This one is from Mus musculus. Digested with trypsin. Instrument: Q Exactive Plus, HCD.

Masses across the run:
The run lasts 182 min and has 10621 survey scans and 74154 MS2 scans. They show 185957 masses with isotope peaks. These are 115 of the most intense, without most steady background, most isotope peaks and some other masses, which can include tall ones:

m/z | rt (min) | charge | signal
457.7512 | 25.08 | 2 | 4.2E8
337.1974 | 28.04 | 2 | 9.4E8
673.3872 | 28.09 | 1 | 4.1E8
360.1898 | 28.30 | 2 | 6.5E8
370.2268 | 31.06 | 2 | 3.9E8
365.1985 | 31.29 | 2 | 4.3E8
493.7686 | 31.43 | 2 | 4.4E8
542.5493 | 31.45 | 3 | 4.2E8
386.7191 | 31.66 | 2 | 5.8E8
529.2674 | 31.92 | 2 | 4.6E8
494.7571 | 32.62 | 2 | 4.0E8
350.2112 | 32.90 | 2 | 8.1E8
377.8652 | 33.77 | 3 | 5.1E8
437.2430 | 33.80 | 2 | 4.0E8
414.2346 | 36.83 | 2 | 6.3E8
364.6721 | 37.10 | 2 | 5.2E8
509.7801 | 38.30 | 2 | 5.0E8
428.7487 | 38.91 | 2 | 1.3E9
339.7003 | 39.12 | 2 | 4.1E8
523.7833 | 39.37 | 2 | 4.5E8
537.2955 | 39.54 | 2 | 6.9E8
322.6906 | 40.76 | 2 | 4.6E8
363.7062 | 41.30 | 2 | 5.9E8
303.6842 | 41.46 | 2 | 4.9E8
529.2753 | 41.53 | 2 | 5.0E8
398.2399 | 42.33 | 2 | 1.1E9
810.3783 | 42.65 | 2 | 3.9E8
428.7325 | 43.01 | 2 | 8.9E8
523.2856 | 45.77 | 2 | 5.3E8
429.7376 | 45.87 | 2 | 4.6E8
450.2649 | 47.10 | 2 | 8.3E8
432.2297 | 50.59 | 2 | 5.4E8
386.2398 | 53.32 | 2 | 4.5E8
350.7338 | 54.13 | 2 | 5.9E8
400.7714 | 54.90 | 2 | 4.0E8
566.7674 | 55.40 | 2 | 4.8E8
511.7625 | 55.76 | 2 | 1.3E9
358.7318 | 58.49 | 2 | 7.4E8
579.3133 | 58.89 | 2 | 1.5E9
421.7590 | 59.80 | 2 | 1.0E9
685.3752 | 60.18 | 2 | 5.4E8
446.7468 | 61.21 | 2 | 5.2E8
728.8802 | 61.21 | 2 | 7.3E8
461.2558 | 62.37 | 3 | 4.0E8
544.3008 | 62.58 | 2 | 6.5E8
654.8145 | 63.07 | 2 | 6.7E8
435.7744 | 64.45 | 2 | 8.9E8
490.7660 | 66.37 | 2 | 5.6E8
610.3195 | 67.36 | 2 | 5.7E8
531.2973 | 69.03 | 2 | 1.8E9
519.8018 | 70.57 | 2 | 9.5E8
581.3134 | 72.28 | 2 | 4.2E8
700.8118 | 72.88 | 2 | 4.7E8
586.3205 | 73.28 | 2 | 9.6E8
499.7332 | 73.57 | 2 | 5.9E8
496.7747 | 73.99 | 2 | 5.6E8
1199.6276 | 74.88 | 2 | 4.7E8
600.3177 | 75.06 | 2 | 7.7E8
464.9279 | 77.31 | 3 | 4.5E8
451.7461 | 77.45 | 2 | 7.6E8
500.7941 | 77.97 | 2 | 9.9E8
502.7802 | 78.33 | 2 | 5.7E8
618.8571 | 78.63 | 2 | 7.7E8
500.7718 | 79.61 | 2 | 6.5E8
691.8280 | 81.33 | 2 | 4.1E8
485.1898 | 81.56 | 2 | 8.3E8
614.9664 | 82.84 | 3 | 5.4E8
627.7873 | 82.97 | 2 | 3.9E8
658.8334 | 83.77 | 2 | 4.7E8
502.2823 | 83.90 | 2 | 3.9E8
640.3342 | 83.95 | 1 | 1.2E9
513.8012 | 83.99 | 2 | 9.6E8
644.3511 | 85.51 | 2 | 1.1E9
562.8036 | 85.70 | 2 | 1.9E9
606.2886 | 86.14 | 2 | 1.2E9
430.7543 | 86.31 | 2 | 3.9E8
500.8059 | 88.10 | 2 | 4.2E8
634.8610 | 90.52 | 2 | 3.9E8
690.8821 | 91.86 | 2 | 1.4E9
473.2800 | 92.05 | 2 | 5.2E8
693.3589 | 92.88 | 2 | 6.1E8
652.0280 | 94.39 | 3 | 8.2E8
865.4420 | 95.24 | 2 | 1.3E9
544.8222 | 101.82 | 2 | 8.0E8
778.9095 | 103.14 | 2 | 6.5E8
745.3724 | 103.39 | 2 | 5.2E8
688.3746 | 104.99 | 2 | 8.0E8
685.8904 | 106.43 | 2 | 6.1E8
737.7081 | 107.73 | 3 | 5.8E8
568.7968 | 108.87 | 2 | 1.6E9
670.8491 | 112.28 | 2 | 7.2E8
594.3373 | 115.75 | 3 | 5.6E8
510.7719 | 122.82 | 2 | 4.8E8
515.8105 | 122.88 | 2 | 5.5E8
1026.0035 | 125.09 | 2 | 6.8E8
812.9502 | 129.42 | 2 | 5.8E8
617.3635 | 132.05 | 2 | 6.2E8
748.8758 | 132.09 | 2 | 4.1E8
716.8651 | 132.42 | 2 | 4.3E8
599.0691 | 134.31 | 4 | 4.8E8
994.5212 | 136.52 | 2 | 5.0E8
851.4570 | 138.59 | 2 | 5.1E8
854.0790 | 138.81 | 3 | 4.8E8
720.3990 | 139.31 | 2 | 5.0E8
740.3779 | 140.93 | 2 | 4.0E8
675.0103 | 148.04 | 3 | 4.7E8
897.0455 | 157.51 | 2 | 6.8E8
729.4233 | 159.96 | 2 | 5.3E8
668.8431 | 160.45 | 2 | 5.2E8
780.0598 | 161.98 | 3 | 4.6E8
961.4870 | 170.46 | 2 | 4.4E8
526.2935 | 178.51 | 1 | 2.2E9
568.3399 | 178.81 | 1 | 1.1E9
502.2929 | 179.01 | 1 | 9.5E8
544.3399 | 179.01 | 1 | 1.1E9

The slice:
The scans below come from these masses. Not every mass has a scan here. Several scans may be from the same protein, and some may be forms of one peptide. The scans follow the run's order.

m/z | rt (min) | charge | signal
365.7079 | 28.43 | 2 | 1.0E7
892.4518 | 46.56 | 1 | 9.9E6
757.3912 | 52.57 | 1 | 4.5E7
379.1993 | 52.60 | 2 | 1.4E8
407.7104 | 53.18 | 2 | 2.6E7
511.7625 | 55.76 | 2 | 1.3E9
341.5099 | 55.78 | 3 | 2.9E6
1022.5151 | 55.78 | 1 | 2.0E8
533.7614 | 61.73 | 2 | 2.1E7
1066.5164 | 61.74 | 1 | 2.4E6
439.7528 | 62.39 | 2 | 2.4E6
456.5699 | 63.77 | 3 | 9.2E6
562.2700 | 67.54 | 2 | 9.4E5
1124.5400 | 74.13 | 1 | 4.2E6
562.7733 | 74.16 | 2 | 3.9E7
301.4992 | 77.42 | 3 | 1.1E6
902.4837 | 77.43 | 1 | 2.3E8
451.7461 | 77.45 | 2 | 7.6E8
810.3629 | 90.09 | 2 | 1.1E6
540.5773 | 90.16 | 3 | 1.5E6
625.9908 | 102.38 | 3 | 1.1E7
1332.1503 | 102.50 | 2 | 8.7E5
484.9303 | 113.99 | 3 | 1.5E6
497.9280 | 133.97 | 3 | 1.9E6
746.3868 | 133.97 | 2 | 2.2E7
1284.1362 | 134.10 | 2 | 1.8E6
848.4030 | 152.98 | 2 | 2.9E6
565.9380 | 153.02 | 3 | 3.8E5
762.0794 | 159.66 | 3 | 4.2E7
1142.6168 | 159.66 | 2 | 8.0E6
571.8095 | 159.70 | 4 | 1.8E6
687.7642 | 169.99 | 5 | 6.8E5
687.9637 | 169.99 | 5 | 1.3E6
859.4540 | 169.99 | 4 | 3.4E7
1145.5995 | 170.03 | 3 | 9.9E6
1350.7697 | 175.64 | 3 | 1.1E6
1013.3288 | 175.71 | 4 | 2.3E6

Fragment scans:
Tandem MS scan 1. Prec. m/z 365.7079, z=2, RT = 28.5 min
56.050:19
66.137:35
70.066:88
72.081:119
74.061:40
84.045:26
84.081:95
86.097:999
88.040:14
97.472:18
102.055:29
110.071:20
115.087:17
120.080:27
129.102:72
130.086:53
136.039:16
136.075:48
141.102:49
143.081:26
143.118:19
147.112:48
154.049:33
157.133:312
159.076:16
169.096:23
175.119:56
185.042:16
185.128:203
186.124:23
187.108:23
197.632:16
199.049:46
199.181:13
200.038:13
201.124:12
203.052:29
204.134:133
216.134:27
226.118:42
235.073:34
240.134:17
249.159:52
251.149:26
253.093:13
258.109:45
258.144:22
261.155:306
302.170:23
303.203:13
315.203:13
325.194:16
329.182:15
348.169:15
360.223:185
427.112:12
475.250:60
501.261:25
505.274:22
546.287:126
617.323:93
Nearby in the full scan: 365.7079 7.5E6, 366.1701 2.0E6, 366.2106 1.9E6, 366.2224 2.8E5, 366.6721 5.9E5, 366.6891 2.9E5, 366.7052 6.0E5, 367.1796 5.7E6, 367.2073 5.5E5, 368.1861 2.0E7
Assignment: LAAD(cam)VGK, probability 60% or LAADVGK(cam), probability 10%
Protein: ADP/ATP translocase 1 (Slc25a4, P48962) (or a close relative), if the peptide is right
Peak identities for the leading candidate:
mz,ion
72.081,imm V
84.081,imm K-17
86.097,imm L/I
115.087,internal AA-28
129.102,y(1)-18
130.086,y(1)-17
143.081,internal AA
147.112,y(1)
157.133,a(2)
185.128,b(2)
186.124,y(2)-18
187.108,y(2)-17
204.134,y(2)
303.203,y(3)
475.250,y(4)
546.287,y(5)
617.323,y(6)

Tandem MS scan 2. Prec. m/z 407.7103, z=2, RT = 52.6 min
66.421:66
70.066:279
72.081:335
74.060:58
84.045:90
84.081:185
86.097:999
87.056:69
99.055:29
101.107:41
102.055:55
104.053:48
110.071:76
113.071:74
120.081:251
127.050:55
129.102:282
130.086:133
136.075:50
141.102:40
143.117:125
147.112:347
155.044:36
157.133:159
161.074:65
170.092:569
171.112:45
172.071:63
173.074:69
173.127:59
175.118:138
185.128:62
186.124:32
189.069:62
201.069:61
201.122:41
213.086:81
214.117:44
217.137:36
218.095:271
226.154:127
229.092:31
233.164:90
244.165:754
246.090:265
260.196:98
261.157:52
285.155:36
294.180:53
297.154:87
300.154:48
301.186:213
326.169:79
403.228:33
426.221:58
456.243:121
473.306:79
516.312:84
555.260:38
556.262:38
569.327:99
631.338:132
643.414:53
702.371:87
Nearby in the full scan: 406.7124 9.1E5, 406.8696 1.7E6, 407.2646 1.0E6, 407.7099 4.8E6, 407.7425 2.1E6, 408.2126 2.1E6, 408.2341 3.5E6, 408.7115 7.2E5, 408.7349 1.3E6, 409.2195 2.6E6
Assignment: (cam)-GMLPDPK, probability 40%
Protein: ADP/ATP translocase 1 (Slc25a4, P48962) (or a close relative), if the peptide is right
Peak identities:
mz,ion
70.066,imm P
84.081,imm K-17
86.097,imm L/I
87.056,a(1)
101.107,imm K
104.053,imm M
129.102,y(1)-18
130.086,y(1)-17
147.112,y(1)
213.086,internal PD
218.095,a(2)
226.154,y(2)-18
244.165,y(2)
246.090,b(2)
326.169,internal LPD
456.243,y(4)
569.327,y(5)

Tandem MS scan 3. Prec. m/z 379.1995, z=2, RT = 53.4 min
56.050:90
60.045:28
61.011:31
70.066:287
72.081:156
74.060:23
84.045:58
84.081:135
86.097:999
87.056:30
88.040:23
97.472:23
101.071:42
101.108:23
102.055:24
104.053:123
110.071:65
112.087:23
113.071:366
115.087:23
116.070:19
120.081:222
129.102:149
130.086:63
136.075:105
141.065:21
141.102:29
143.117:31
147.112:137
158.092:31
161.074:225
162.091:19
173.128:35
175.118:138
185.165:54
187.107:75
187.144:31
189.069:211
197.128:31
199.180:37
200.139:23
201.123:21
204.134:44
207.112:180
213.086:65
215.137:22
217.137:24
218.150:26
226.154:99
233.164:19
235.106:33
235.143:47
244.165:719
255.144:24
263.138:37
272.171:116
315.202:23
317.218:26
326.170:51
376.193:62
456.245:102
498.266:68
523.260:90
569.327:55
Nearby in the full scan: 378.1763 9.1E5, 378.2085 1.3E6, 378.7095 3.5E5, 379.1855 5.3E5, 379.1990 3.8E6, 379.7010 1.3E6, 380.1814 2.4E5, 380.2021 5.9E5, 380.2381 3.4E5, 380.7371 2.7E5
Assignment: GMLPDPK, probability 95%
Protein: ADP/ATP translocase 1 (Slc25a4, P48962) (or a close relative)
Peak identities:
mz,ion
70.066,imm P
84.081,imm K-17
86.097,imm L/I
88.040,imm D
101.108,imm K
104.053,imm M
129.102,y(1)-18
130.086,y(1)-17
147.112,y(1)
161.074,a(2)
189.069,b(2)
213.086,internal PD
226.154,y(2)-18
244.165,y(2)
326.170,internal LPD
456.245,y(4)
569.327,y(5)

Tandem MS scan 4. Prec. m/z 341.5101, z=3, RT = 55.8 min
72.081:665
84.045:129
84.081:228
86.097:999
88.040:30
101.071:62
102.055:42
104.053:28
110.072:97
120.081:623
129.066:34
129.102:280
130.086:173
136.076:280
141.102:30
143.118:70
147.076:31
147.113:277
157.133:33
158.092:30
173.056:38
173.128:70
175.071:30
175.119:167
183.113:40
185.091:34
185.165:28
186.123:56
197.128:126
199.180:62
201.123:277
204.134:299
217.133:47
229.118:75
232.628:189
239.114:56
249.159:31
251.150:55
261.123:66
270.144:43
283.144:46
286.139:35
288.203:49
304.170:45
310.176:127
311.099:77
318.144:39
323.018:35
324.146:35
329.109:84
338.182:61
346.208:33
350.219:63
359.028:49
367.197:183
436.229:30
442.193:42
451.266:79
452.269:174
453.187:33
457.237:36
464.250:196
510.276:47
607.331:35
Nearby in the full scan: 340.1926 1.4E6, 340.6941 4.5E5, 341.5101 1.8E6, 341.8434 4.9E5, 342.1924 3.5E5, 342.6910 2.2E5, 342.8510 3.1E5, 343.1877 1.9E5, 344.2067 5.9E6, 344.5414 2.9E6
Assignment: STFKPEEGK, probability 90%
Protein: Discoidin, CUB and LCCL domain-containing protein 2 (Dcbld2, Q91ZV3)
Peak identities:
mz,ion
84.045,imm E-18
84.081,imm K-17
102.055,imm E
120.081,imm F
129.102,y(1)-18
130.086,y(1)-17
147.113,y(1)
186.123,y(2)-18
204.134,y(2)
232.628,b(4)^2
318.144,b(3)-18
464.250,b(4)

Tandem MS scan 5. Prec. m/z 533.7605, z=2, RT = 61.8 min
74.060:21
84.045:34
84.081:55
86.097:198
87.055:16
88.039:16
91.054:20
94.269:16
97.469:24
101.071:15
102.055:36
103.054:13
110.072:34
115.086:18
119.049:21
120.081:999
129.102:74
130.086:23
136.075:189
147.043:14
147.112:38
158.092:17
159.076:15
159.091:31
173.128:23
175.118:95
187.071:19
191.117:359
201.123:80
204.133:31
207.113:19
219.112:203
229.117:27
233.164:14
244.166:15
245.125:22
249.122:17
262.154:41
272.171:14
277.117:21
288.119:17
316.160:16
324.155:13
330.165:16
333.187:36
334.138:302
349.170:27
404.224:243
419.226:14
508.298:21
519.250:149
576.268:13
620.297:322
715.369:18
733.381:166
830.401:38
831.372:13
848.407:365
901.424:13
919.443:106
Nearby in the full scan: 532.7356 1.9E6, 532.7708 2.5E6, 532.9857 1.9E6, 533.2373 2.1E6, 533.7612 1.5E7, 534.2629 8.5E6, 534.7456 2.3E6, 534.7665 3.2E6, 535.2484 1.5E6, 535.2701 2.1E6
Assignment: FADLTDAASR, probability 99%
Protein: Glial fibrillary acidic protein (Gfap, P03995)
Peak identities:
mz,ion
74.060,imm T
86.097,imm L/I
88.039,imm D
120.081,imm F
158.092,y(1)-17
159.076,internal AS
175.118,y(1)
187.071,internal AD
191.117,a(2)
201.123,internal DL-28
219.112,b(2)
229.117,internal DL
245.125,y(2)-17
288.119,internal TDA
316.160,y(3)-17
330.165,internal DLT
333.187,y(3)
334.138,b(3)
404.224,y(4)
519.250,y(5)
620.297,y(6)
715.369,y(7)-18
733.381,y(7)
830.401,y(8)-18
848.407,y(8)
919.443,y(9)

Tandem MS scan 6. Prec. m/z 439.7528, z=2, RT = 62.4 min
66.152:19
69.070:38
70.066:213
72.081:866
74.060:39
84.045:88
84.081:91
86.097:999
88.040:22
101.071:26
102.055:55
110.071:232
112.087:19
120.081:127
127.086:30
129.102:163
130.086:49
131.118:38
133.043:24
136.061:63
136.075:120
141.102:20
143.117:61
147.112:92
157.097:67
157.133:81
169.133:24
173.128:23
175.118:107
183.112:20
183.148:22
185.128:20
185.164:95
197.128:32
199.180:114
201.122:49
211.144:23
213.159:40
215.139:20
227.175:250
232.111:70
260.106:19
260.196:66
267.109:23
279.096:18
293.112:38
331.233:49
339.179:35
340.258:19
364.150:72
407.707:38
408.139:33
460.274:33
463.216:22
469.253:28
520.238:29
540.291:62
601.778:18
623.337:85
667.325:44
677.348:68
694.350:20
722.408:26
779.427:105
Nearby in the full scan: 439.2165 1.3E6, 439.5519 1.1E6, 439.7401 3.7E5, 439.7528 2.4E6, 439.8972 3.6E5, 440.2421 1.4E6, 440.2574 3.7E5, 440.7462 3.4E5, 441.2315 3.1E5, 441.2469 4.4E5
Assignment: VGVYEALK, probability 98%
Protein: Malate dehydrogenase, cytoplasmic (Mdh1, P14152)
Peak identities:
mz,ion
72.081,imm V
84.045,imm E-18
84.081,imm K-17
86.097,imm L/I
102.055,imm E
129.102,a(2)
130.086,y(1)-17
136.075,imm Y
147.112,y(1)
157.097,b(2)
157.133,internal AL-28
185.128,internal AL
260.196,y(2)
293.112,internal YE
331.233,y(3)
364.150,internal YEA
460.274,y(4)
463.216,internal VYEA
623.337,y(5)
722.408,y(6)
779.427,y(7)

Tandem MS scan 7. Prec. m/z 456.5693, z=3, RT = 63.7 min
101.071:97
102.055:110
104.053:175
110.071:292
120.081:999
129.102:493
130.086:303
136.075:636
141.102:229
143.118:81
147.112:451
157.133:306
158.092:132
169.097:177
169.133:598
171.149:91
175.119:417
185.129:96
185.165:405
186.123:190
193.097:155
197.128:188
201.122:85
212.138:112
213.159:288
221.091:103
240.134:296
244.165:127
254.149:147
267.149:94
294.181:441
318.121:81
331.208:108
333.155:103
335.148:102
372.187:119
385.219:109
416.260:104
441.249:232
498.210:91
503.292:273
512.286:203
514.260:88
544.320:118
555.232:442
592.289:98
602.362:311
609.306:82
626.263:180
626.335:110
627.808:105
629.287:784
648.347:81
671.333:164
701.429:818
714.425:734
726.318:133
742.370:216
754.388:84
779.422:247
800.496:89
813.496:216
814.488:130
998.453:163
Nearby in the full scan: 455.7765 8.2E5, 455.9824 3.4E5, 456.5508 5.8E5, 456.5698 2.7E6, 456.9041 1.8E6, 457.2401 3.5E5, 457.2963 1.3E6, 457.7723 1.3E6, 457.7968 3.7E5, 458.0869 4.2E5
Assignment: IAK(cam)DEGANAFFK, probability 70%
Protein: ADP/ATP translocase 1 (Slc25a4, P48962), if the peptide is right
Peak identities:
mz,ion
102.055,imm E
120.081,imm F
129.102,y(1)-18
130.086,y(1)-17
147.112,y(1)
157.133,a(2)
185.129,b(2)
294.181,y(2)
333.155,internal NAF
372.187,internal AK(cam)D
441.249,y(3)
512.286,y(4)
592.289,y(10)^2
609.306,y(5)-17
627.808,y(11)^2
671.333,b(6)
742.370,b(7)
754.388,y(7)
998.453,y(9)

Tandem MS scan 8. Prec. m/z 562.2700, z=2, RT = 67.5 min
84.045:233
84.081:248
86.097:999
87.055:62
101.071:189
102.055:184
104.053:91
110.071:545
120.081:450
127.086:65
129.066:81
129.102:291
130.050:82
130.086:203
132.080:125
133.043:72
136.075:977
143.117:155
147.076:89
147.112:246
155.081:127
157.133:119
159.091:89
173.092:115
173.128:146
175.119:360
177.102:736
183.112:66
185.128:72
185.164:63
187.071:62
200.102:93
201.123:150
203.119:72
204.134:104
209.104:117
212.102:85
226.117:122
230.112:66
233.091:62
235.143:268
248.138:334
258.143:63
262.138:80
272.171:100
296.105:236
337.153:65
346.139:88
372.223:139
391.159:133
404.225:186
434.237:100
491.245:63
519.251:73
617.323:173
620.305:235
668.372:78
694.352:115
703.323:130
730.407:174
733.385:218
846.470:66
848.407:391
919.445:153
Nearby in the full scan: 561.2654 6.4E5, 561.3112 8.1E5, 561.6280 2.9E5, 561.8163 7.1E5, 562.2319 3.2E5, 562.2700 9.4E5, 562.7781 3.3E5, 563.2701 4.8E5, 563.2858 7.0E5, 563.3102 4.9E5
Relative to scan 5, this peptide measures about 57.02 Da heavier. Shared peaks include scan 5's y(1), y(4), y(5), y(6), y(7), y(8) and y(9). Moved by the same mass: that scan's b(3) to 391.159.
Assignment: (cam)-FADLTDAASR, probability 90%
Protein: Glial fibrillary acidic protein (Gfap, P03995)
Peak identities:
mz,ion
86.097,imm L/I
120.081,imm F
175.119,y(1)
177.102,a(1)
212.102,internal AAS-18
230.112,internal AAS
248.138,a(2)
391.159,b(3)
404.225,y(4)
519.251,y(5)
620.305,y(6)
733.385,y(7)
848.407,y(8)
919.445,y(9)

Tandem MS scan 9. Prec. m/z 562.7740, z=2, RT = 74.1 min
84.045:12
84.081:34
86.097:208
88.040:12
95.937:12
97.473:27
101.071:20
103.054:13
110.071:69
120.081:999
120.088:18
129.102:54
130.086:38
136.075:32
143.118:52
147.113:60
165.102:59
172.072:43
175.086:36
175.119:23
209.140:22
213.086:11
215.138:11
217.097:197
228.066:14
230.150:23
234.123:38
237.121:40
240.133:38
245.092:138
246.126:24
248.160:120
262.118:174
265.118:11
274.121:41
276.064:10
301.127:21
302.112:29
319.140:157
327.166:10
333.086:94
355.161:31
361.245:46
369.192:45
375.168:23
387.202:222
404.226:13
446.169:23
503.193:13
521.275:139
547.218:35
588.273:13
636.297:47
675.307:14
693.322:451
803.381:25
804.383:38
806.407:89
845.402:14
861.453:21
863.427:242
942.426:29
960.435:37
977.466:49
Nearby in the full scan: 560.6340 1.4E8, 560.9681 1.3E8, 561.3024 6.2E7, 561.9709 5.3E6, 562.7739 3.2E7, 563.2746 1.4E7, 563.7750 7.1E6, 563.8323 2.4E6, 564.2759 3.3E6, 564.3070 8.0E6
Assignment: FNGLGDC(cam)LTK, probability 99%
Protein: ADP/ATP translocase 1 (Slc25a4, P48962)
Peak identities:
mz,ion
84.081,imm K-17
86.097,imm L/I
88.040,imm D
120.081,imm F
129.102,y(1)-18
130.086,y(1)-17
147.113,y(1)
172.072,internal NG
215.138,internal LT
230.150,y(2)-18
234.123,a(2)
245.092,b(2)-17
246.126,internal C(cam)L-28
248.160,y(2)
262.118,b(2)
274.121,internal C(cam)L
276.064,internal DC(cam)
301.127,b(3)-18
302.112,b(3)-17
319.140,b(3)
333.086,internal GDC(cam)
361.245,y(3)
375.168,internal C(cam)LT
446.169,internal LGDC(cam)
521.275,y(4)
636.297,y(5)
675.307,y(6)-18
693.322,y(6)
806.407,y(7)
863.427,y(8)
977.466,y(9)

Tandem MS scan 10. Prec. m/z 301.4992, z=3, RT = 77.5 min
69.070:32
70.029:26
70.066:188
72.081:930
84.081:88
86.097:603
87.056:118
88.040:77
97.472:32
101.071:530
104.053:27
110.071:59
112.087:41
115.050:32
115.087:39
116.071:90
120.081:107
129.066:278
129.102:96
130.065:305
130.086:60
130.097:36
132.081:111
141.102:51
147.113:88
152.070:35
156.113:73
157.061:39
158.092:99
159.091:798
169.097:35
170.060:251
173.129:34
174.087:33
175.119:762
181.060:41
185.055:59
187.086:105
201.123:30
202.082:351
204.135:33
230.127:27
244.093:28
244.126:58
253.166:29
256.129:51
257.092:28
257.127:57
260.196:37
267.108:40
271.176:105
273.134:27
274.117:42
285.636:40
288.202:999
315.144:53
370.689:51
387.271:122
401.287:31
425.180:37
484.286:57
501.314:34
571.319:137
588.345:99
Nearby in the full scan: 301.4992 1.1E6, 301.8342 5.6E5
Assignment: GAWSNVLR, probability 99%
Protein: ADP/ATP translocase 1 (Slc25a4, P48962) (or a close relative)
Peak identities:
mz,ion
72.081,imm V
86.097,imm L/I
87.056,imm N
101.071,a(2)
112.087,imm R-17
129.066,b(2)
158.092,y(1)-17
159.091,imm W
174.087,internal SN-28
175.119,y(1)
202.082,internal SN
271.176,y(2)-17
274.117,internal WS
288.202,y(2)
315.144,b(3)
387.271,y(3)
484.286,y(4)-17
501.314,y(4)
571.319,y(5)-17
588.345,y(5)

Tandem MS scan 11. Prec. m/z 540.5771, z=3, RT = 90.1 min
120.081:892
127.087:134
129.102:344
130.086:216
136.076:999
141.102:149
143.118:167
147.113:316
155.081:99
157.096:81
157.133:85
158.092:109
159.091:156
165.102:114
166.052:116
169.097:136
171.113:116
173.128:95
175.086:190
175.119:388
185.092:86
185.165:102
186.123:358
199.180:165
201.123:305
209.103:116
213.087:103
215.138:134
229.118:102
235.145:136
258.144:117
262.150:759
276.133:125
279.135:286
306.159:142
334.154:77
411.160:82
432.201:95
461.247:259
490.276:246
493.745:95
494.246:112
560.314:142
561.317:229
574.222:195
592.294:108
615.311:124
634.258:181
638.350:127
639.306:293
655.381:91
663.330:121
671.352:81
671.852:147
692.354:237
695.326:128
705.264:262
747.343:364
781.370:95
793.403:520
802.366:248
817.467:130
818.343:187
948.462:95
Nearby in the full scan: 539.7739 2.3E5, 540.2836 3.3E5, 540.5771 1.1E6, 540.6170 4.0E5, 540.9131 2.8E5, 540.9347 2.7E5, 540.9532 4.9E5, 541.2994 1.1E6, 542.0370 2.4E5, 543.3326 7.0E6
Assignment: AHSDYMLYVYDSR, probability 99%
Protein: a variant or close relative of Cell adhesion molecule 1 (Cadm1, Q8R5M8)
Peak identities:
mz,ion
136.076,imm Y
158.092,y(1)-17
175.119,y(1)
209.103,b(2)
262.150,y(2)
411.160,b(4)
574.222,b(5)
639.306,y(5)
705.264,b(6)
802.366,y(6)
818.343,b(7)

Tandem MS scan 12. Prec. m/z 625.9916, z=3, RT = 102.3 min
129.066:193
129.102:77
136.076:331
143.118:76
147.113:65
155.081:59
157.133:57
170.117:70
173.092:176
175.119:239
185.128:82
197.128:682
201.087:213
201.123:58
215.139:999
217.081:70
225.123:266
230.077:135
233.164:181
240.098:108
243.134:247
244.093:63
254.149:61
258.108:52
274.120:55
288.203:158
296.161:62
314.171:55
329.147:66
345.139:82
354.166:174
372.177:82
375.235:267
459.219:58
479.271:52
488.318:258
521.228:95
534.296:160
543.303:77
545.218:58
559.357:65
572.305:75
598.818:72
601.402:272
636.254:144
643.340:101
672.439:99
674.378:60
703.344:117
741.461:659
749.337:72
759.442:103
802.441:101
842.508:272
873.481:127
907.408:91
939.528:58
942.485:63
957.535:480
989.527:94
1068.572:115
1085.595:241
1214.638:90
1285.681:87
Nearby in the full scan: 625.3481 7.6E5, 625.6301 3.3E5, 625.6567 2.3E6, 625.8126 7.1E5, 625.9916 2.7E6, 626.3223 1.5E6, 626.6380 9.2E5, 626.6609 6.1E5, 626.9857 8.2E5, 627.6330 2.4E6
Assignment: LEVERDNFAQDLGTLR, probability 95%
Protein: Glial fibrillary acidic protein (Gfap, P03995)
Peak identities:
mz,ion
175.119,y(1)
215.139,a(2)
225.123,b(2)-18
243.134,b(2)
288.203,y(2)
559.357,y(5)
674.378,y(6)
802.441,y(7)
873.481,y(8)

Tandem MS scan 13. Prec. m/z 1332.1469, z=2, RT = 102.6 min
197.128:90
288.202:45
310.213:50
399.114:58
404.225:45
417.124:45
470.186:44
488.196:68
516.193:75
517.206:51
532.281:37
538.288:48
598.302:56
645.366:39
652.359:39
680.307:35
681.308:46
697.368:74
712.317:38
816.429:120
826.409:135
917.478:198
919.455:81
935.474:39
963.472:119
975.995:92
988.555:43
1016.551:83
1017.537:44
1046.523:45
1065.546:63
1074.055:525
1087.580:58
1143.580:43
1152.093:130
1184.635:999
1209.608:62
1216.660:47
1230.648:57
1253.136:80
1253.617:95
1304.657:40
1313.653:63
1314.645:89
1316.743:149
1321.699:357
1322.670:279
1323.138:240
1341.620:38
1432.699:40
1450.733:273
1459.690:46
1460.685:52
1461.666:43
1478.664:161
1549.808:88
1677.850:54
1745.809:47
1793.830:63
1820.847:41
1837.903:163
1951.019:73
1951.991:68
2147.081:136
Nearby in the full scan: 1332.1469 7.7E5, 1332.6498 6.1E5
Assignment: EDDGVPVIC(cam)QVEHPAVTGNLQTQR isolated at M+1, probability 99%
Protein: Cell adhesion molecule 1 (Cadm1, Q8R5M8)
Peak identities:
mz,ion
197.128,internal VP
310.213,internal PVI
399.114,b(4)-18
404.225,y(3)
417.124,b(4)
488.196,a(5)
516.193,b(5)
517.206,internal C(cam)QVE
532.281,y(4)
598.302,internal PVIC(cam)Q
645.366,y(5)
697.368,internal PVIC(cam)QV
712.317,b(7)
816.429,y(7)
917.478,y(8)
919.455,y(16)^2
975.995,y(17)^2
1016.551,y(9)
1065.546,y(19)-17^2
1074.055,y(19)^2
1087.580,y(10)
1143.580,y(21)-17^2
1152.093,y(21)^2
1184.635,y(11)
1209.608,y(22)^2
1304.657,y(12)-17
1321.699,y(12)
1323.138,precursor-17^2
1341.620,b(12)
1450.733,y(13)
1478.664,b(13)
1549.808,y(14)
1677.850,y(15)
1745.809,b(16)
1820.847,y(16)-17
1837.903,y(16)
2147.081,y(19)

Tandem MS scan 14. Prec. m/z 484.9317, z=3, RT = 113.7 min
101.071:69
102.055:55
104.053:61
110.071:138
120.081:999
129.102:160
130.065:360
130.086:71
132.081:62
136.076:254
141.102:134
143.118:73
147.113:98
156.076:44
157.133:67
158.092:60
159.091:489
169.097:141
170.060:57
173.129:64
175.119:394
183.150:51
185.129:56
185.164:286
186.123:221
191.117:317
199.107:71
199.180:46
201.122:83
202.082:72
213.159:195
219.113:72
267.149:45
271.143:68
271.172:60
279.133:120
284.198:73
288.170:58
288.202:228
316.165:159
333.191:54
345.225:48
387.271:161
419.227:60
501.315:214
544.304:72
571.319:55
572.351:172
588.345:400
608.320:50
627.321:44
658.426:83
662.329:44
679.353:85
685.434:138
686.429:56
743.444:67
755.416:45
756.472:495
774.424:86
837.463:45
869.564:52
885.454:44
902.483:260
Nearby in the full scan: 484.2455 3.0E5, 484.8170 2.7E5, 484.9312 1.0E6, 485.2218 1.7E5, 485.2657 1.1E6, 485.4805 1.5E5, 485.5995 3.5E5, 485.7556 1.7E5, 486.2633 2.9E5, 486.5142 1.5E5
Compared with scan 10, the neutral mass is about 550.30 Da heavier. Shared peaks include scan 10's y(1), y(2), y(3), y(4) and y(5). Shifted by that mass: scan 10's b(2) to 679.353 (b(6) here).
Assignment: AFFK(cam)GAWSNVLR, probability 85% or (cam)-AFFKGAWSNVLR, probability 5%
Protein: ADP/ATP translocase 1 (Slc25a4, P48962) (or a close relative)
Peak identities for the leading candidate:
mz,ion
120.081,imm F
158.092,y(1)-17
159.091,imm W
175.119,y(1)
185.164,internal VL-28
191.117,a(2)
202.082,internal SN
213.159,internal VL
219.113,b(2)
267.149,b(4)-18^2
288.202,y(2)
333.191,internal FK(cam)
387.271,y(3)
501.315,y(4)
544.304,y(9)^2
571.319,y(5)-17
588.345,y(5)
608.320,b(5)
662.329,b(6)-17
679.353,b(6)
774.424,y(6)
885.454,y(8)-17
902.483,y(8)

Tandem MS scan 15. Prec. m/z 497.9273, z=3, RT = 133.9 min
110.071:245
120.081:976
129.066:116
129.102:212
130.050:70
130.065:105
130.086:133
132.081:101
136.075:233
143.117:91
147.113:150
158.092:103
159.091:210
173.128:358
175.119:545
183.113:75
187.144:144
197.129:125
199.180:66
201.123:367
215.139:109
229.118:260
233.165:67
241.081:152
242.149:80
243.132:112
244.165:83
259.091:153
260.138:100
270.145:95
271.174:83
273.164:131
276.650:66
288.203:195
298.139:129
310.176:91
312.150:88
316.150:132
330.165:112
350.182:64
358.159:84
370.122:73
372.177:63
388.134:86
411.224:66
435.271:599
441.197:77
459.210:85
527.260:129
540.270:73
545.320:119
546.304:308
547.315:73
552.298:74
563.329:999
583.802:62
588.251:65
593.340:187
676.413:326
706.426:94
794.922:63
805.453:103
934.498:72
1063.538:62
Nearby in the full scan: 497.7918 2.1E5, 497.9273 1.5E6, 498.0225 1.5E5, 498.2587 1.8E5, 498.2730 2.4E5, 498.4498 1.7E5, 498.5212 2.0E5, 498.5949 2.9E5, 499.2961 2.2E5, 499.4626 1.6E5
Assignment: VESLEEEIQFLR, probability 99%
Protein: Glial fibrillary acidic protein (Gfap, P03995)
Peak identities:
mz,ion
120.081,imm F
158.092,y(1)-17
175.119,y(1)
201.123,a(2)
215.139,internal LE-28
229.118,b(2)
241.081,internal EE-18
242.149,internal IQ
243.132,internal LE
259.091,internal EE
271.174,y(2)-17
288.203,y(2)
298.139,b(3)-18
316.150,b(3)
330.165,internal ESL
370.122,internal EEE-18
372.177,internal LEE
388.134,internal EEE
411.224,b(4)-18
435.271,y(3)
459.210,internal ESLE
540.270,b(5)-18
545.320,y(4)-18
546.304,y(4)-17
563.329,y(4)
676.413,y(5)
805.453,y(6)
934.498,y(7)
1063.538,y(8)

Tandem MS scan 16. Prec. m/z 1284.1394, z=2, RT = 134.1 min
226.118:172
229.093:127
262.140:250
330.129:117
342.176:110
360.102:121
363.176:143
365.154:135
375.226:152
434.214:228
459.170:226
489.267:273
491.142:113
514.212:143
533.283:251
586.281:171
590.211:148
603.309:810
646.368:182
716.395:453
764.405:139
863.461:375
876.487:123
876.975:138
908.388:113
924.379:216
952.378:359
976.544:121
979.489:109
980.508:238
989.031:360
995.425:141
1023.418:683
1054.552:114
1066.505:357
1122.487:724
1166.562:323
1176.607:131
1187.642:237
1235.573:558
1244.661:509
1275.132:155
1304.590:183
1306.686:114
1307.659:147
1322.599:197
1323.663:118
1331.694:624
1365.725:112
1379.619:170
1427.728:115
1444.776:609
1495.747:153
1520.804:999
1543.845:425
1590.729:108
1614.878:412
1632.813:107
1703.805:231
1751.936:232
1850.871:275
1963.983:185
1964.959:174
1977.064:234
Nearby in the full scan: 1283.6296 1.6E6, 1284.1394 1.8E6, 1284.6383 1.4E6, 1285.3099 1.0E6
Assignment: VDDEMPQHAVLSGPNLFINNLN(deam)K isolated at M+1, probability 90%
Protein: Cell adhesion molecule 1 (Cadm1, Q8R5M8)
Peak identities:
mz,ion
226.118,internal PQ
229.093,internal NN
262.140,y(2)
330.129,b(3)
342.176,internal INN
360.102,internal DDE
363.176,internal PQH
375.226,y(3)
434.214,internal PQHA
459.170,b(4)
489.267,y(4)
491.142,internal DDEM
533.283,internal PQHAV
586.281,y(5)-17
590.211,b(5)
603.309,y(5)
646.368,internal PQHAVL
716.395,y(6)
863.461,y(7)
952.378,b(8)
976.544,y(8)
980.508,y(18)-17^2
989.031,y(18)^2
995.425,a(9)
1023.418,b(9)
1054.552,y(19)^2
1122.487,b(10)
1187.642,y(10)
1235.573,b(11)
1244.661,y(11)
1275.132,precursor-17^2
1304.590,b(12)-18
1322.599,b(12)
1331.694,y(12)
1379.619,b(13)
1444.776,y(13)
1543.845,y(14)
1590.729,b(15)
1614.878,y(15)
1703.805,b(16)
1751.936,y(16)
1850.871,b(17)
1977.064,y(18)

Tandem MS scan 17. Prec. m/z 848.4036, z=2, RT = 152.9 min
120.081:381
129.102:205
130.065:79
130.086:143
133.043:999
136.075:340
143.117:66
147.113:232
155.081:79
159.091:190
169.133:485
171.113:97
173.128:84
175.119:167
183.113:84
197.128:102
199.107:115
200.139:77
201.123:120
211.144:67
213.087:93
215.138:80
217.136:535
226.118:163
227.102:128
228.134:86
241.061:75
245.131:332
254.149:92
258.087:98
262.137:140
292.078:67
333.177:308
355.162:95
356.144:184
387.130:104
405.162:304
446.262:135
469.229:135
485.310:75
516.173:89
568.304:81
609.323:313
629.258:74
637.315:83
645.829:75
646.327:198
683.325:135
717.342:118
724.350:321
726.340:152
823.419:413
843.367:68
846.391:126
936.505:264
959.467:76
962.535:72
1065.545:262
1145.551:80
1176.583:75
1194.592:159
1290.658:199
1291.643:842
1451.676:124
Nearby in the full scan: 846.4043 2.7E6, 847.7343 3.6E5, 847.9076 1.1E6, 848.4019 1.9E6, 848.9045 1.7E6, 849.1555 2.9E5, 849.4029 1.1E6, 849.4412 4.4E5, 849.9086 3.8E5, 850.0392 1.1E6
Assignment: LMC(cam)PQ(deam)EIVDYIADK, probability 99%
Protein: Acyl carrier protein, mitochondrial (Ndufab1, Q9CR21)
Peak identities:
mz,ion
129.102,y(1)-18
130.086,y(1)-17
133.043,imm C(cam)
136.075,imm Y
147.113,y(1)
199.107,internal PQ(deam)-28
217.136,a(2)
227.102,internal PQ(deam)
245.131,b(2)
262.137,y(2)
292.078,internal MC(cam)
333.177,y(3)
356.144,internal PQ(deam)E
387.130,internal C(cam)PQ(deam)
405.162,b(3)
446.262,y(4)
469.229,internal PQ(deam)EI
516.173,internal C(cam)PQ(deam)E
609.323,y(5)
637.315,y(11)-18^2
646.327,y(11)^2
683.325,internal PQ(deam)EIVD
717.342,y(12)-18^2
724.350,y(6)
726.340,y(12)^2
823.419,y(7)
936.505,y(8)
1065.545,y(9)
1176.583,y(10)-18
1194.592,y(10)
1291.643,y(11)
1451.676,y(12)

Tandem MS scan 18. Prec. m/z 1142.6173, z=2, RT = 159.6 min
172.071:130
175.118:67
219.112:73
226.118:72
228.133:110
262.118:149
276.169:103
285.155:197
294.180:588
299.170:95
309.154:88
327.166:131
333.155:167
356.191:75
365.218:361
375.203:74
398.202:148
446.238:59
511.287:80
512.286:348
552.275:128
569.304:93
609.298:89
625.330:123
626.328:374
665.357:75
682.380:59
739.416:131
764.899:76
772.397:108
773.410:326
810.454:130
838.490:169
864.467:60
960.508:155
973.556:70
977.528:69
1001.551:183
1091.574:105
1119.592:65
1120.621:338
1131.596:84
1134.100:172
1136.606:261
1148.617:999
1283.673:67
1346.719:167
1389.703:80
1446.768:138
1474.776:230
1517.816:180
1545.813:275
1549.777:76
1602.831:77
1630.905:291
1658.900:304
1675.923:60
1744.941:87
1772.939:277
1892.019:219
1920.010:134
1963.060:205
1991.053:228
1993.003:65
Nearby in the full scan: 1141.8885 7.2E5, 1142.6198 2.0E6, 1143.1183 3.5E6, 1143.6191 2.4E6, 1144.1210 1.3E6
Assignment: GNLANVIRYFPTQALNFAFK, probability 99%
Protein: ADP/ATP translocase 1 (Slc25a4, P48962) (or a close relative)
Peak identities:
mz,ion
172.071,b(2)
219.112,internal FA
228.133,internal NL
262.118,internal NF
276.169,y(2)-18
285.155,b(3)
294.180,y(2)
299.170,internal NLA
309.154,internal PTQ-18
327.166,internal PTQ
333.155,internal NFA
356.191,b(4)
365.218,y(3)
375.203,internal LNF
398.202,internal PTQA
446.238,internal ALNF
511.287,internal PTQAL
512.286,y(4)
552.275,b(6)-17
569.304,b(6)
609.298,y(5)-17
625.330,internal PTQALN
626.328,y(5)
665.357,b(7)-17
682.380,b(7)
739.416,y(6)
764.899,b(14)-17^2
773.410,b(14)^2
810.454,y(7)
838.490,b(8)
960.508,b(17)^2
973.556,a(9)
1001.551,b(9)
1120.621,a(10)
1131.596,b(10)-17
1134.100,precursor-17^2
1136.606,y(10)
1148.617,b(10)
1283.673,y(11)
1346.719,b(12)
1474.776,b(13)
1517.816,a(14)
1545.813,b(14)
1602.831,y(13)
1630.905,a(15)
1658.900,b(15)
1744.941,a(16)
1772.939,b(16)
1892.019,a(17)
1920.010,b(17)
1963.060,a(18)
1991.053,b(18)

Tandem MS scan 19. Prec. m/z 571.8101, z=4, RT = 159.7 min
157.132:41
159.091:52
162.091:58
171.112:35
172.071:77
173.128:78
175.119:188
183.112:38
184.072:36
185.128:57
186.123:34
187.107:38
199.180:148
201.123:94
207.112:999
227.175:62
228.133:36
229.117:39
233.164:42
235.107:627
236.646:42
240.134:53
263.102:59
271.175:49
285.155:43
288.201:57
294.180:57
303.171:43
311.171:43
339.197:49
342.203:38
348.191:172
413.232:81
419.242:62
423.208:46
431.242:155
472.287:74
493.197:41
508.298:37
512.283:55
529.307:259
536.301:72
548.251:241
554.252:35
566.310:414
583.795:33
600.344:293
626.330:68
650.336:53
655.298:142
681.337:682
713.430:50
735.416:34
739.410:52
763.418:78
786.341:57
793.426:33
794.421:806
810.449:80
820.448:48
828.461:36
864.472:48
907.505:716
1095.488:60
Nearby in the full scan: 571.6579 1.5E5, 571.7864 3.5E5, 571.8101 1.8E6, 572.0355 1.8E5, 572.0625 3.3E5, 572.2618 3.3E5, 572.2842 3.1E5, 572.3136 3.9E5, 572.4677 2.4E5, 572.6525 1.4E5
The same neutral mass as scan 18, in a different charge state and at about the same time. The peaks in common include that scan's b(2), b(3), y(2), y(4), y(5), y(6) and y(7).
Assignment: GNLANVIRYFPTQALNFAFK, probability 90%
Protein: ADP/ATP translocase 1 (Slc25a4, P48962) (or a close relative)
Peak identities:
mz,ion
172.071,b(2)
183.112,y(3)^2
285.155,b(3)
294.180,y(2)
348.191,y(3)-17
512.283,y(4)
626.330,y(5)
739.410,y(6)
793.426,y(7)-17
810.449,y(7)

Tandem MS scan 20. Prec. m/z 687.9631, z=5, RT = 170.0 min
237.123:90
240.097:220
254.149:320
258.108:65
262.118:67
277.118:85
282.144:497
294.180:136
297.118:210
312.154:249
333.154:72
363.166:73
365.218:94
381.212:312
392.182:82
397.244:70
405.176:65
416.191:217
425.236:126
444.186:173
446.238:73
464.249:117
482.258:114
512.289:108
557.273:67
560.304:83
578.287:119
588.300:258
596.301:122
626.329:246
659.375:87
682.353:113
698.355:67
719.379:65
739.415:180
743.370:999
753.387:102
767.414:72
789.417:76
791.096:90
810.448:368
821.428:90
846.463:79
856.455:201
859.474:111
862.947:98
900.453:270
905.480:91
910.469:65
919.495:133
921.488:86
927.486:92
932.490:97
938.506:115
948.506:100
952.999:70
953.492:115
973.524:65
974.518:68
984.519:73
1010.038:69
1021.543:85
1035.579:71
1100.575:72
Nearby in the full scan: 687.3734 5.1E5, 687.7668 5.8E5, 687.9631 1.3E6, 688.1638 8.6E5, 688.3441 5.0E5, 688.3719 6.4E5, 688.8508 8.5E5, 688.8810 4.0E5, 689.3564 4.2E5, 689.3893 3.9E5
Assignment: EQGFLSFWRGNLANVIRYFPTQALNFAFK isolated at M+1, probability 85%
Protein: ADP/ATP translocase 1 (Slc25a4, P48962)
Peak identities:
mz,ion
240.097,b(2)-18
258.108,b(2)
294.180,y(2)
297.118,b(3)-18
333.154,internal QGF
365.218,y(3)
444.186,b(4)-18
446.238,internal QGFL
512.289,y(4)
557.273,b(5)-18
626.329,y(5)
739.415,y(6)
810.448,y(7)
921.488,y(8)-17
938.506,y(8)
1021.543,y(9)-18

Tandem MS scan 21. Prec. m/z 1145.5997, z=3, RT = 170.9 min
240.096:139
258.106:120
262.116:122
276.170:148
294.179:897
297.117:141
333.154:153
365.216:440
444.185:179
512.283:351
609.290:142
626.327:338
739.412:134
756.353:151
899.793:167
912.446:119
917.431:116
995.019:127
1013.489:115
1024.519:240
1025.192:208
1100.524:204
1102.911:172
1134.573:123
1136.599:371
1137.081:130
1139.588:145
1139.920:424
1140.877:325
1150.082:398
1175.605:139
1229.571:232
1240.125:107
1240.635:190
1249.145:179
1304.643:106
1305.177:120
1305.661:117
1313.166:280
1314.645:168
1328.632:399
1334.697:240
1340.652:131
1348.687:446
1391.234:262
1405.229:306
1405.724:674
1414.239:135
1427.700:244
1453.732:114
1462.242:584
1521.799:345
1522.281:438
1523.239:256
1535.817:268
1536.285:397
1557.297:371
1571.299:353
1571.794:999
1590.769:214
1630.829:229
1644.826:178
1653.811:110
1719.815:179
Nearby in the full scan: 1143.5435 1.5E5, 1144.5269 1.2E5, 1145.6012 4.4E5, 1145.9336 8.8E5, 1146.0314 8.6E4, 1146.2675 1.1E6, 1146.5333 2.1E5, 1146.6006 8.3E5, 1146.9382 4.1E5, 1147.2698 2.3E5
Against scan 18, this peptide measures about 1150.56 Da heavier. Shared peaks include scan 18's y(2), y(3), y(4), y(5), y(6) and y(10). Shifted by that mass, divided by the ion's charge: that scan's b(14)^2 to 1348.687 (b(23)^2 here).
Assignment: EQGFLSFWRGNLANVIRYFPTQALNFAFK, probability 90%
Protein: ADP/ATP translocase 1 (Slc25a4, P48962)
Peak identities:
mz,ion
240.096,b(2)-18
258.106,b(2)
262.116,internal NF
276.170,y(2)-18
294.179,y(2)
297.117,b(3)-18
333.154,internal QGF
365.216,y(3)
444.185,b(4)-18
512.283,y(4)
609.290,y(5)-17
626.327,y(5)
739.412,y(6)
995.019,b(17)^2
1136.599,y(10)
1139.588,precursor-18^3
1139.920,precursor-17^3
1150.082,b(19)^2
1240.125,b(21)-18^2
1240.635,b(21)-17^2
1249.145,b(21)^2
1304.643,b(22)-17^2
1305.177,y(22)-17^2
1313.166,b(22)^2
1348.687,b(23)^2
1405.229,b(24)^2
1405.724,b(24)^2 M+1
1453.732,b(25)-17^2
1462.242,b(25)^2
1571.299,b(27)^2
1571.794,b(27)^2 M+1
1644.826,b(28)^2

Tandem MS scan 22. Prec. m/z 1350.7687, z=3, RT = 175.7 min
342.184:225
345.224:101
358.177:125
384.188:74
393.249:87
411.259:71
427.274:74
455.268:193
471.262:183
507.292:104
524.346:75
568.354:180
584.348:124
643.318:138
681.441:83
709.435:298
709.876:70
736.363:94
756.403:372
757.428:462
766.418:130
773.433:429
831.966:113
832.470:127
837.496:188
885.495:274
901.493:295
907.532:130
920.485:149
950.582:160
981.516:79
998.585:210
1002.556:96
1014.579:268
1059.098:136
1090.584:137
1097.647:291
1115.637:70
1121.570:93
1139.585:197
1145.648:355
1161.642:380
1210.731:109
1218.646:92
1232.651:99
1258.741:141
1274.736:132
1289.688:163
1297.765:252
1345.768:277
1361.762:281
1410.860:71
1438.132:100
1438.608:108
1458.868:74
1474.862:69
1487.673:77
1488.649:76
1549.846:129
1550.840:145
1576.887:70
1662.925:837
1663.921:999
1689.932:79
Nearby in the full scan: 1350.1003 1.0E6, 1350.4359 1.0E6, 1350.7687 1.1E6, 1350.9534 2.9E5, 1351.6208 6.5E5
Assignment: SSLAHFLPQGTPISLIPMLIIIETISLFIQPM(ox)ALAVR isolated at M+3, probability 90%
Protein: ATP synthase F(0) complex subunit a (Mtatp6, P00848)
Peak identities:
mz,ion
342.184,internal IPM
345.224,y(3)
384.188,internal PQGT
411.259,internal PISL
455.268,internal LIPM
524.346,internal PISLI
568.354,internal PMLII
643.318,b(6)
681.441,internal PMLIII
709.435,y(7)-64
709.876,b(14)-18^2
756.403,b(7)
766.418,b(15)-18^2
773.433,y(7)
831.966,b(16)^2
832.470,b(16)^2 M+1
837.496,y(8)-64
901.493,y(8)
950.582,y(9)-64
981.516,b(9)
1002.556,b(19)^2
1014.579,y(9)
1059.098,b(20)^2
1097.647,y(10)-64
1115.637,b(21)^2
1121.570,b(11)-18
1139.585,b(11)
1161.642,y(10)
1210.731,y(11)-64
1274.736,y(11)
1297.765,y(23)-17^2
1361.762,y(12)
1549.846,b(15)
1550.840,b(15) M+1
1662.925,b(16)
1663.921,b(16) M+1

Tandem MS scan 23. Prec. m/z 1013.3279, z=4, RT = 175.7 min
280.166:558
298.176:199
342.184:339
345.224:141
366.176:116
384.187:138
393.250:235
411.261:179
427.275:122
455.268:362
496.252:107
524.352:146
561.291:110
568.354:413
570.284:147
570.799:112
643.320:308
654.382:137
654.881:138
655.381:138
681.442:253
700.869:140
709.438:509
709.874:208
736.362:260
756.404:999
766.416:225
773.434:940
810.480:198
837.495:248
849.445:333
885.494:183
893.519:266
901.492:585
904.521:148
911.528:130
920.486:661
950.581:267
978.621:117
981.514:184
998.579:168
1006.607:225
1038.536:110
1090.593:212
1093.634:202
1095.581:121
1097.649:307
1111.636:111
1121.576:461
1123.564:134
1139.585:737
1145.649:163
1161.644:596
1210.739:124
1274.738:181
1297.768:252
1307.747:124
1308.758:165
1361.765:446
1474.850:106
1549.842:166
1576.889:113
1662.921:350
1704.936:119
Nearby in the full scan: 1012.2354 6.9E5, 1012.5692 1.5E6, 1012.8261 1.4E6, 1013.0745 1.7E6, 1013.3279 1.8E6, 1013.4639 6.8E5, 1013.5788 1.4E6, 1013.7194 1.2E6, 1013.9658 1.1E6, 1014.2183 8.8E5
Assignment: SSLAHFLPQGTPISLIPMLIIIETISLFIQPM(ox)ALAVR isolated at M+3, probability 90%
Protein: ATP synthase F(0) complex subunit a (Mtatp6, P00848)
Peak identities:
mz,ion
280.166,internal PIS-18
298.176,internal PIS
342.184,internal IPM
345.224,y(3)
384.187,internal PQGT
411.261,internal PISL
455.268,internal LIPM
496.252,b(5)
561.291,b(11)-18^2
568.354,internal PMLII
643.320,b(6)
709.438,y(7)-64
709.874,b(14)-18^2
756.404,b(7)
766.416,b(15)-18^2
773.434,y(7)
837.495,y(8)-64
901.492,y(8)
950.581,y(9)-64
981.514,b(9)
1038.536,b(10)
1097.649,y(10)-64
1121.576,b(11)-18
1139.585,b(11)
1161.644,y(10)
1210.739,y(11)-64
1274.738,y(11)
1297.768,y(23)-17^2
1361.765,y(12)
1474.850,y(13)
1549.842,b(15)
1662.921,b(16)
1704.936,y(15)

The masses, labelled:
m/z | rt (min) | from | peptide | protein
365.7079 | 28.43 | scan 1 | LAAD(cam)VGK (uncertain) | Slc25a4 (or a close relative), if the peptide is right
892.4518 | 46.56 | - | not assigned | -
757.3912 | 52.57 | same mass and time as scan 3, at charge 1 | GMLPDPK | Slc25a4 (or a close relative)
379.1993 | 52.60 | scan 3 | GMLPDPK | Slc25a4 (or a close relative)
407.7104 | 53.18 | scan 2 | (cam)-GMLPDPK (only a guess) | Slc25a4 (or a close relative), if the peptide is right
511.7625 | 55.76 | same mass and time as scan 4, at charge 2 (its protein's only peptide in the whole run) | STFKPEEGK | Dcbld2 (rests on one peptide)
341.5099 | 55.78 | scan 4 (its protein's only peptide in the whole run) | STFKPEEGK | Dcbld2 (rests on one peptide)
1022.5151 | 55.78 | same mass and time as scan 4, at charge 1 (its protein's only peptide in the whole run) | STFKPEEGK | Dcbld2 (rests on one peptide)
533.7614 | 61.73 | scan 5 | FADLTDAASR | Gfap
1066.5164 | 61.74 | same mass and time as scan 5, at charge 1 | FADLTDAASR | Gfap
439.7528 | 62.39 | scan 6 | VGVYEALK | Mdh1
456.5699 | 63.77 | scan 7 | IAK(cam)DEGANAFFK (uncertain) | Slc25a4, if the peptide is right
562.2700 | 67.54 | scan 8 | (cam)-FADLTDAASR | Gfap
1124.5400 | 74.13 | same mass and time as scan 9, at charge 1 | FNGLGDC(cam)LTK | Slc25a4
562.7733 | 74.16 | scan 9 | FNGLGDC(cam)LTK | Slc25a4
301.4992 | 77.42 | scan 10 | GAWSNVLR | Slc25a4 (or a close relative)
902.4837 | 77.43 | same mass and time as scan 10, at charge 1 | GAWSNVLR | Slc25a4 (or a close relative)
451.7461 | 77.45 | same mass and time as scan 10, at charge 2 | GAWSNVLR | Slc25a4 (or a close relative)
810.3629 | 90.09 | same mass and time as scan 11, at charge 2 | AHSDYMLYVYDSR | a variant or close relative of Cadm1
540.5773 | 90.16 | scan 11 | AHSDYMLYVYDSR | a variant or close relative of Cadm1
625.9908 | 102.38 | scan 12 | LEVERDNFAQDLGTLR | Gfap
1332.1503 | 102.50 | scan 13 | EDDGVPVIC(cam)QVEHPAVTGNLQTQR isolated at M+1 | Cadm1
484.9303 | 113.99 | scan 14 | AFFK(cam)GAWSNVLR (site uncertain) | Slc25a4 (or a close relative)
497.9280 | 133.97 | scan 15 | VESLEEEIQFLR | Gfap
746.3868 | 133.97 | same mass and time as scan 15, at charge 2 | VESLEEEIQFLR | Gfap
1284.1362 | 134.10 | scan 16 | VDDEMPQHAVLSGPNLFINNLN(deam)K isolated at M+1 | Cadm1
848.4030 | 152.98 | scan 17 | LMC(cam)PQ(deam)EIVDYIADK | Ndufab1
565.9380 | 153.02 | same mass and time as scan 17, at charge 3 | LMC(cam)PQ(deam)EIVDYIADK | Ndufab1
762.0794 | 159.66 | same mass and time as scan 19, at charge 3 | GNLANVIRYFPTQALNFAFK | Slc25a4 (or a close relative)
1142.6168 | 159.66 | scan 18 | GNLANVIRYFPTQALNFAFK | Slc25a4 (or a close relative)
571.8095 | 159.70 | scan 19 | GNLANVIRYFPTQALNFAFK | Slc25a4 (or a close relative)
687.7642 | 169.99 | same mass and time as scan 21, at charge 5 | EQGFLSFWRGNLANVIRYFPTQALNFAFK | Slc25a4
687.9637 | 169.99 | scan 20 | EQGFLSFWRGNLANVIRYFPTQALNFAFK isolated at M+1 | Slc25a4
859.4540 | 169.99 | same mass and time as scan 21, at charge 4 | EQGFLSFWRGNLANVIRYFPTQALNFAFK | Slc25a4
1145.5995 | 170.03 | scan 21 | EQGFLSFWRGNLANVIRYFPTQALNFAFK | Slc25a4
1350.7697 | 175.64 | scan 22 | SSLAHFLPQGTPISLIPMLIIIETISLFIQPM(ox)ALAVR isolated at M+3 | Mtatp6
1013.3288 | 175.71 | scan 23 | SSLAHFLPQGTPISLIPMLIIIETISLFIQPM(ox)ALAVR isolated at M+3 | Mtatp6

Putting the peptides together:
- Scans 3, 9, 10, 14, 18, 19, 20 and 21: 6 peptides of ADP/ATP translocase 1 (Slc25a4, P48962). These scans cover residues 64-92, 154-163, 200-206 and 269-280 of its 298 residues. 4 of the peptides could also come from a close relative. Scans 1, 2 and 7 may belong here too.
- Scans 5, 8, 12 and 15: 3 peptides of Glial fibrillary acidic protein (Gfap, P03995). These scans cover residues 134-149, 187-198 and 258-267 of its 430 residues.
- Scans 11, 13 and 16: 3 peptides of Cell adhesion molecule 1 (Cadm1, Q8R5M8) or of its close relatives.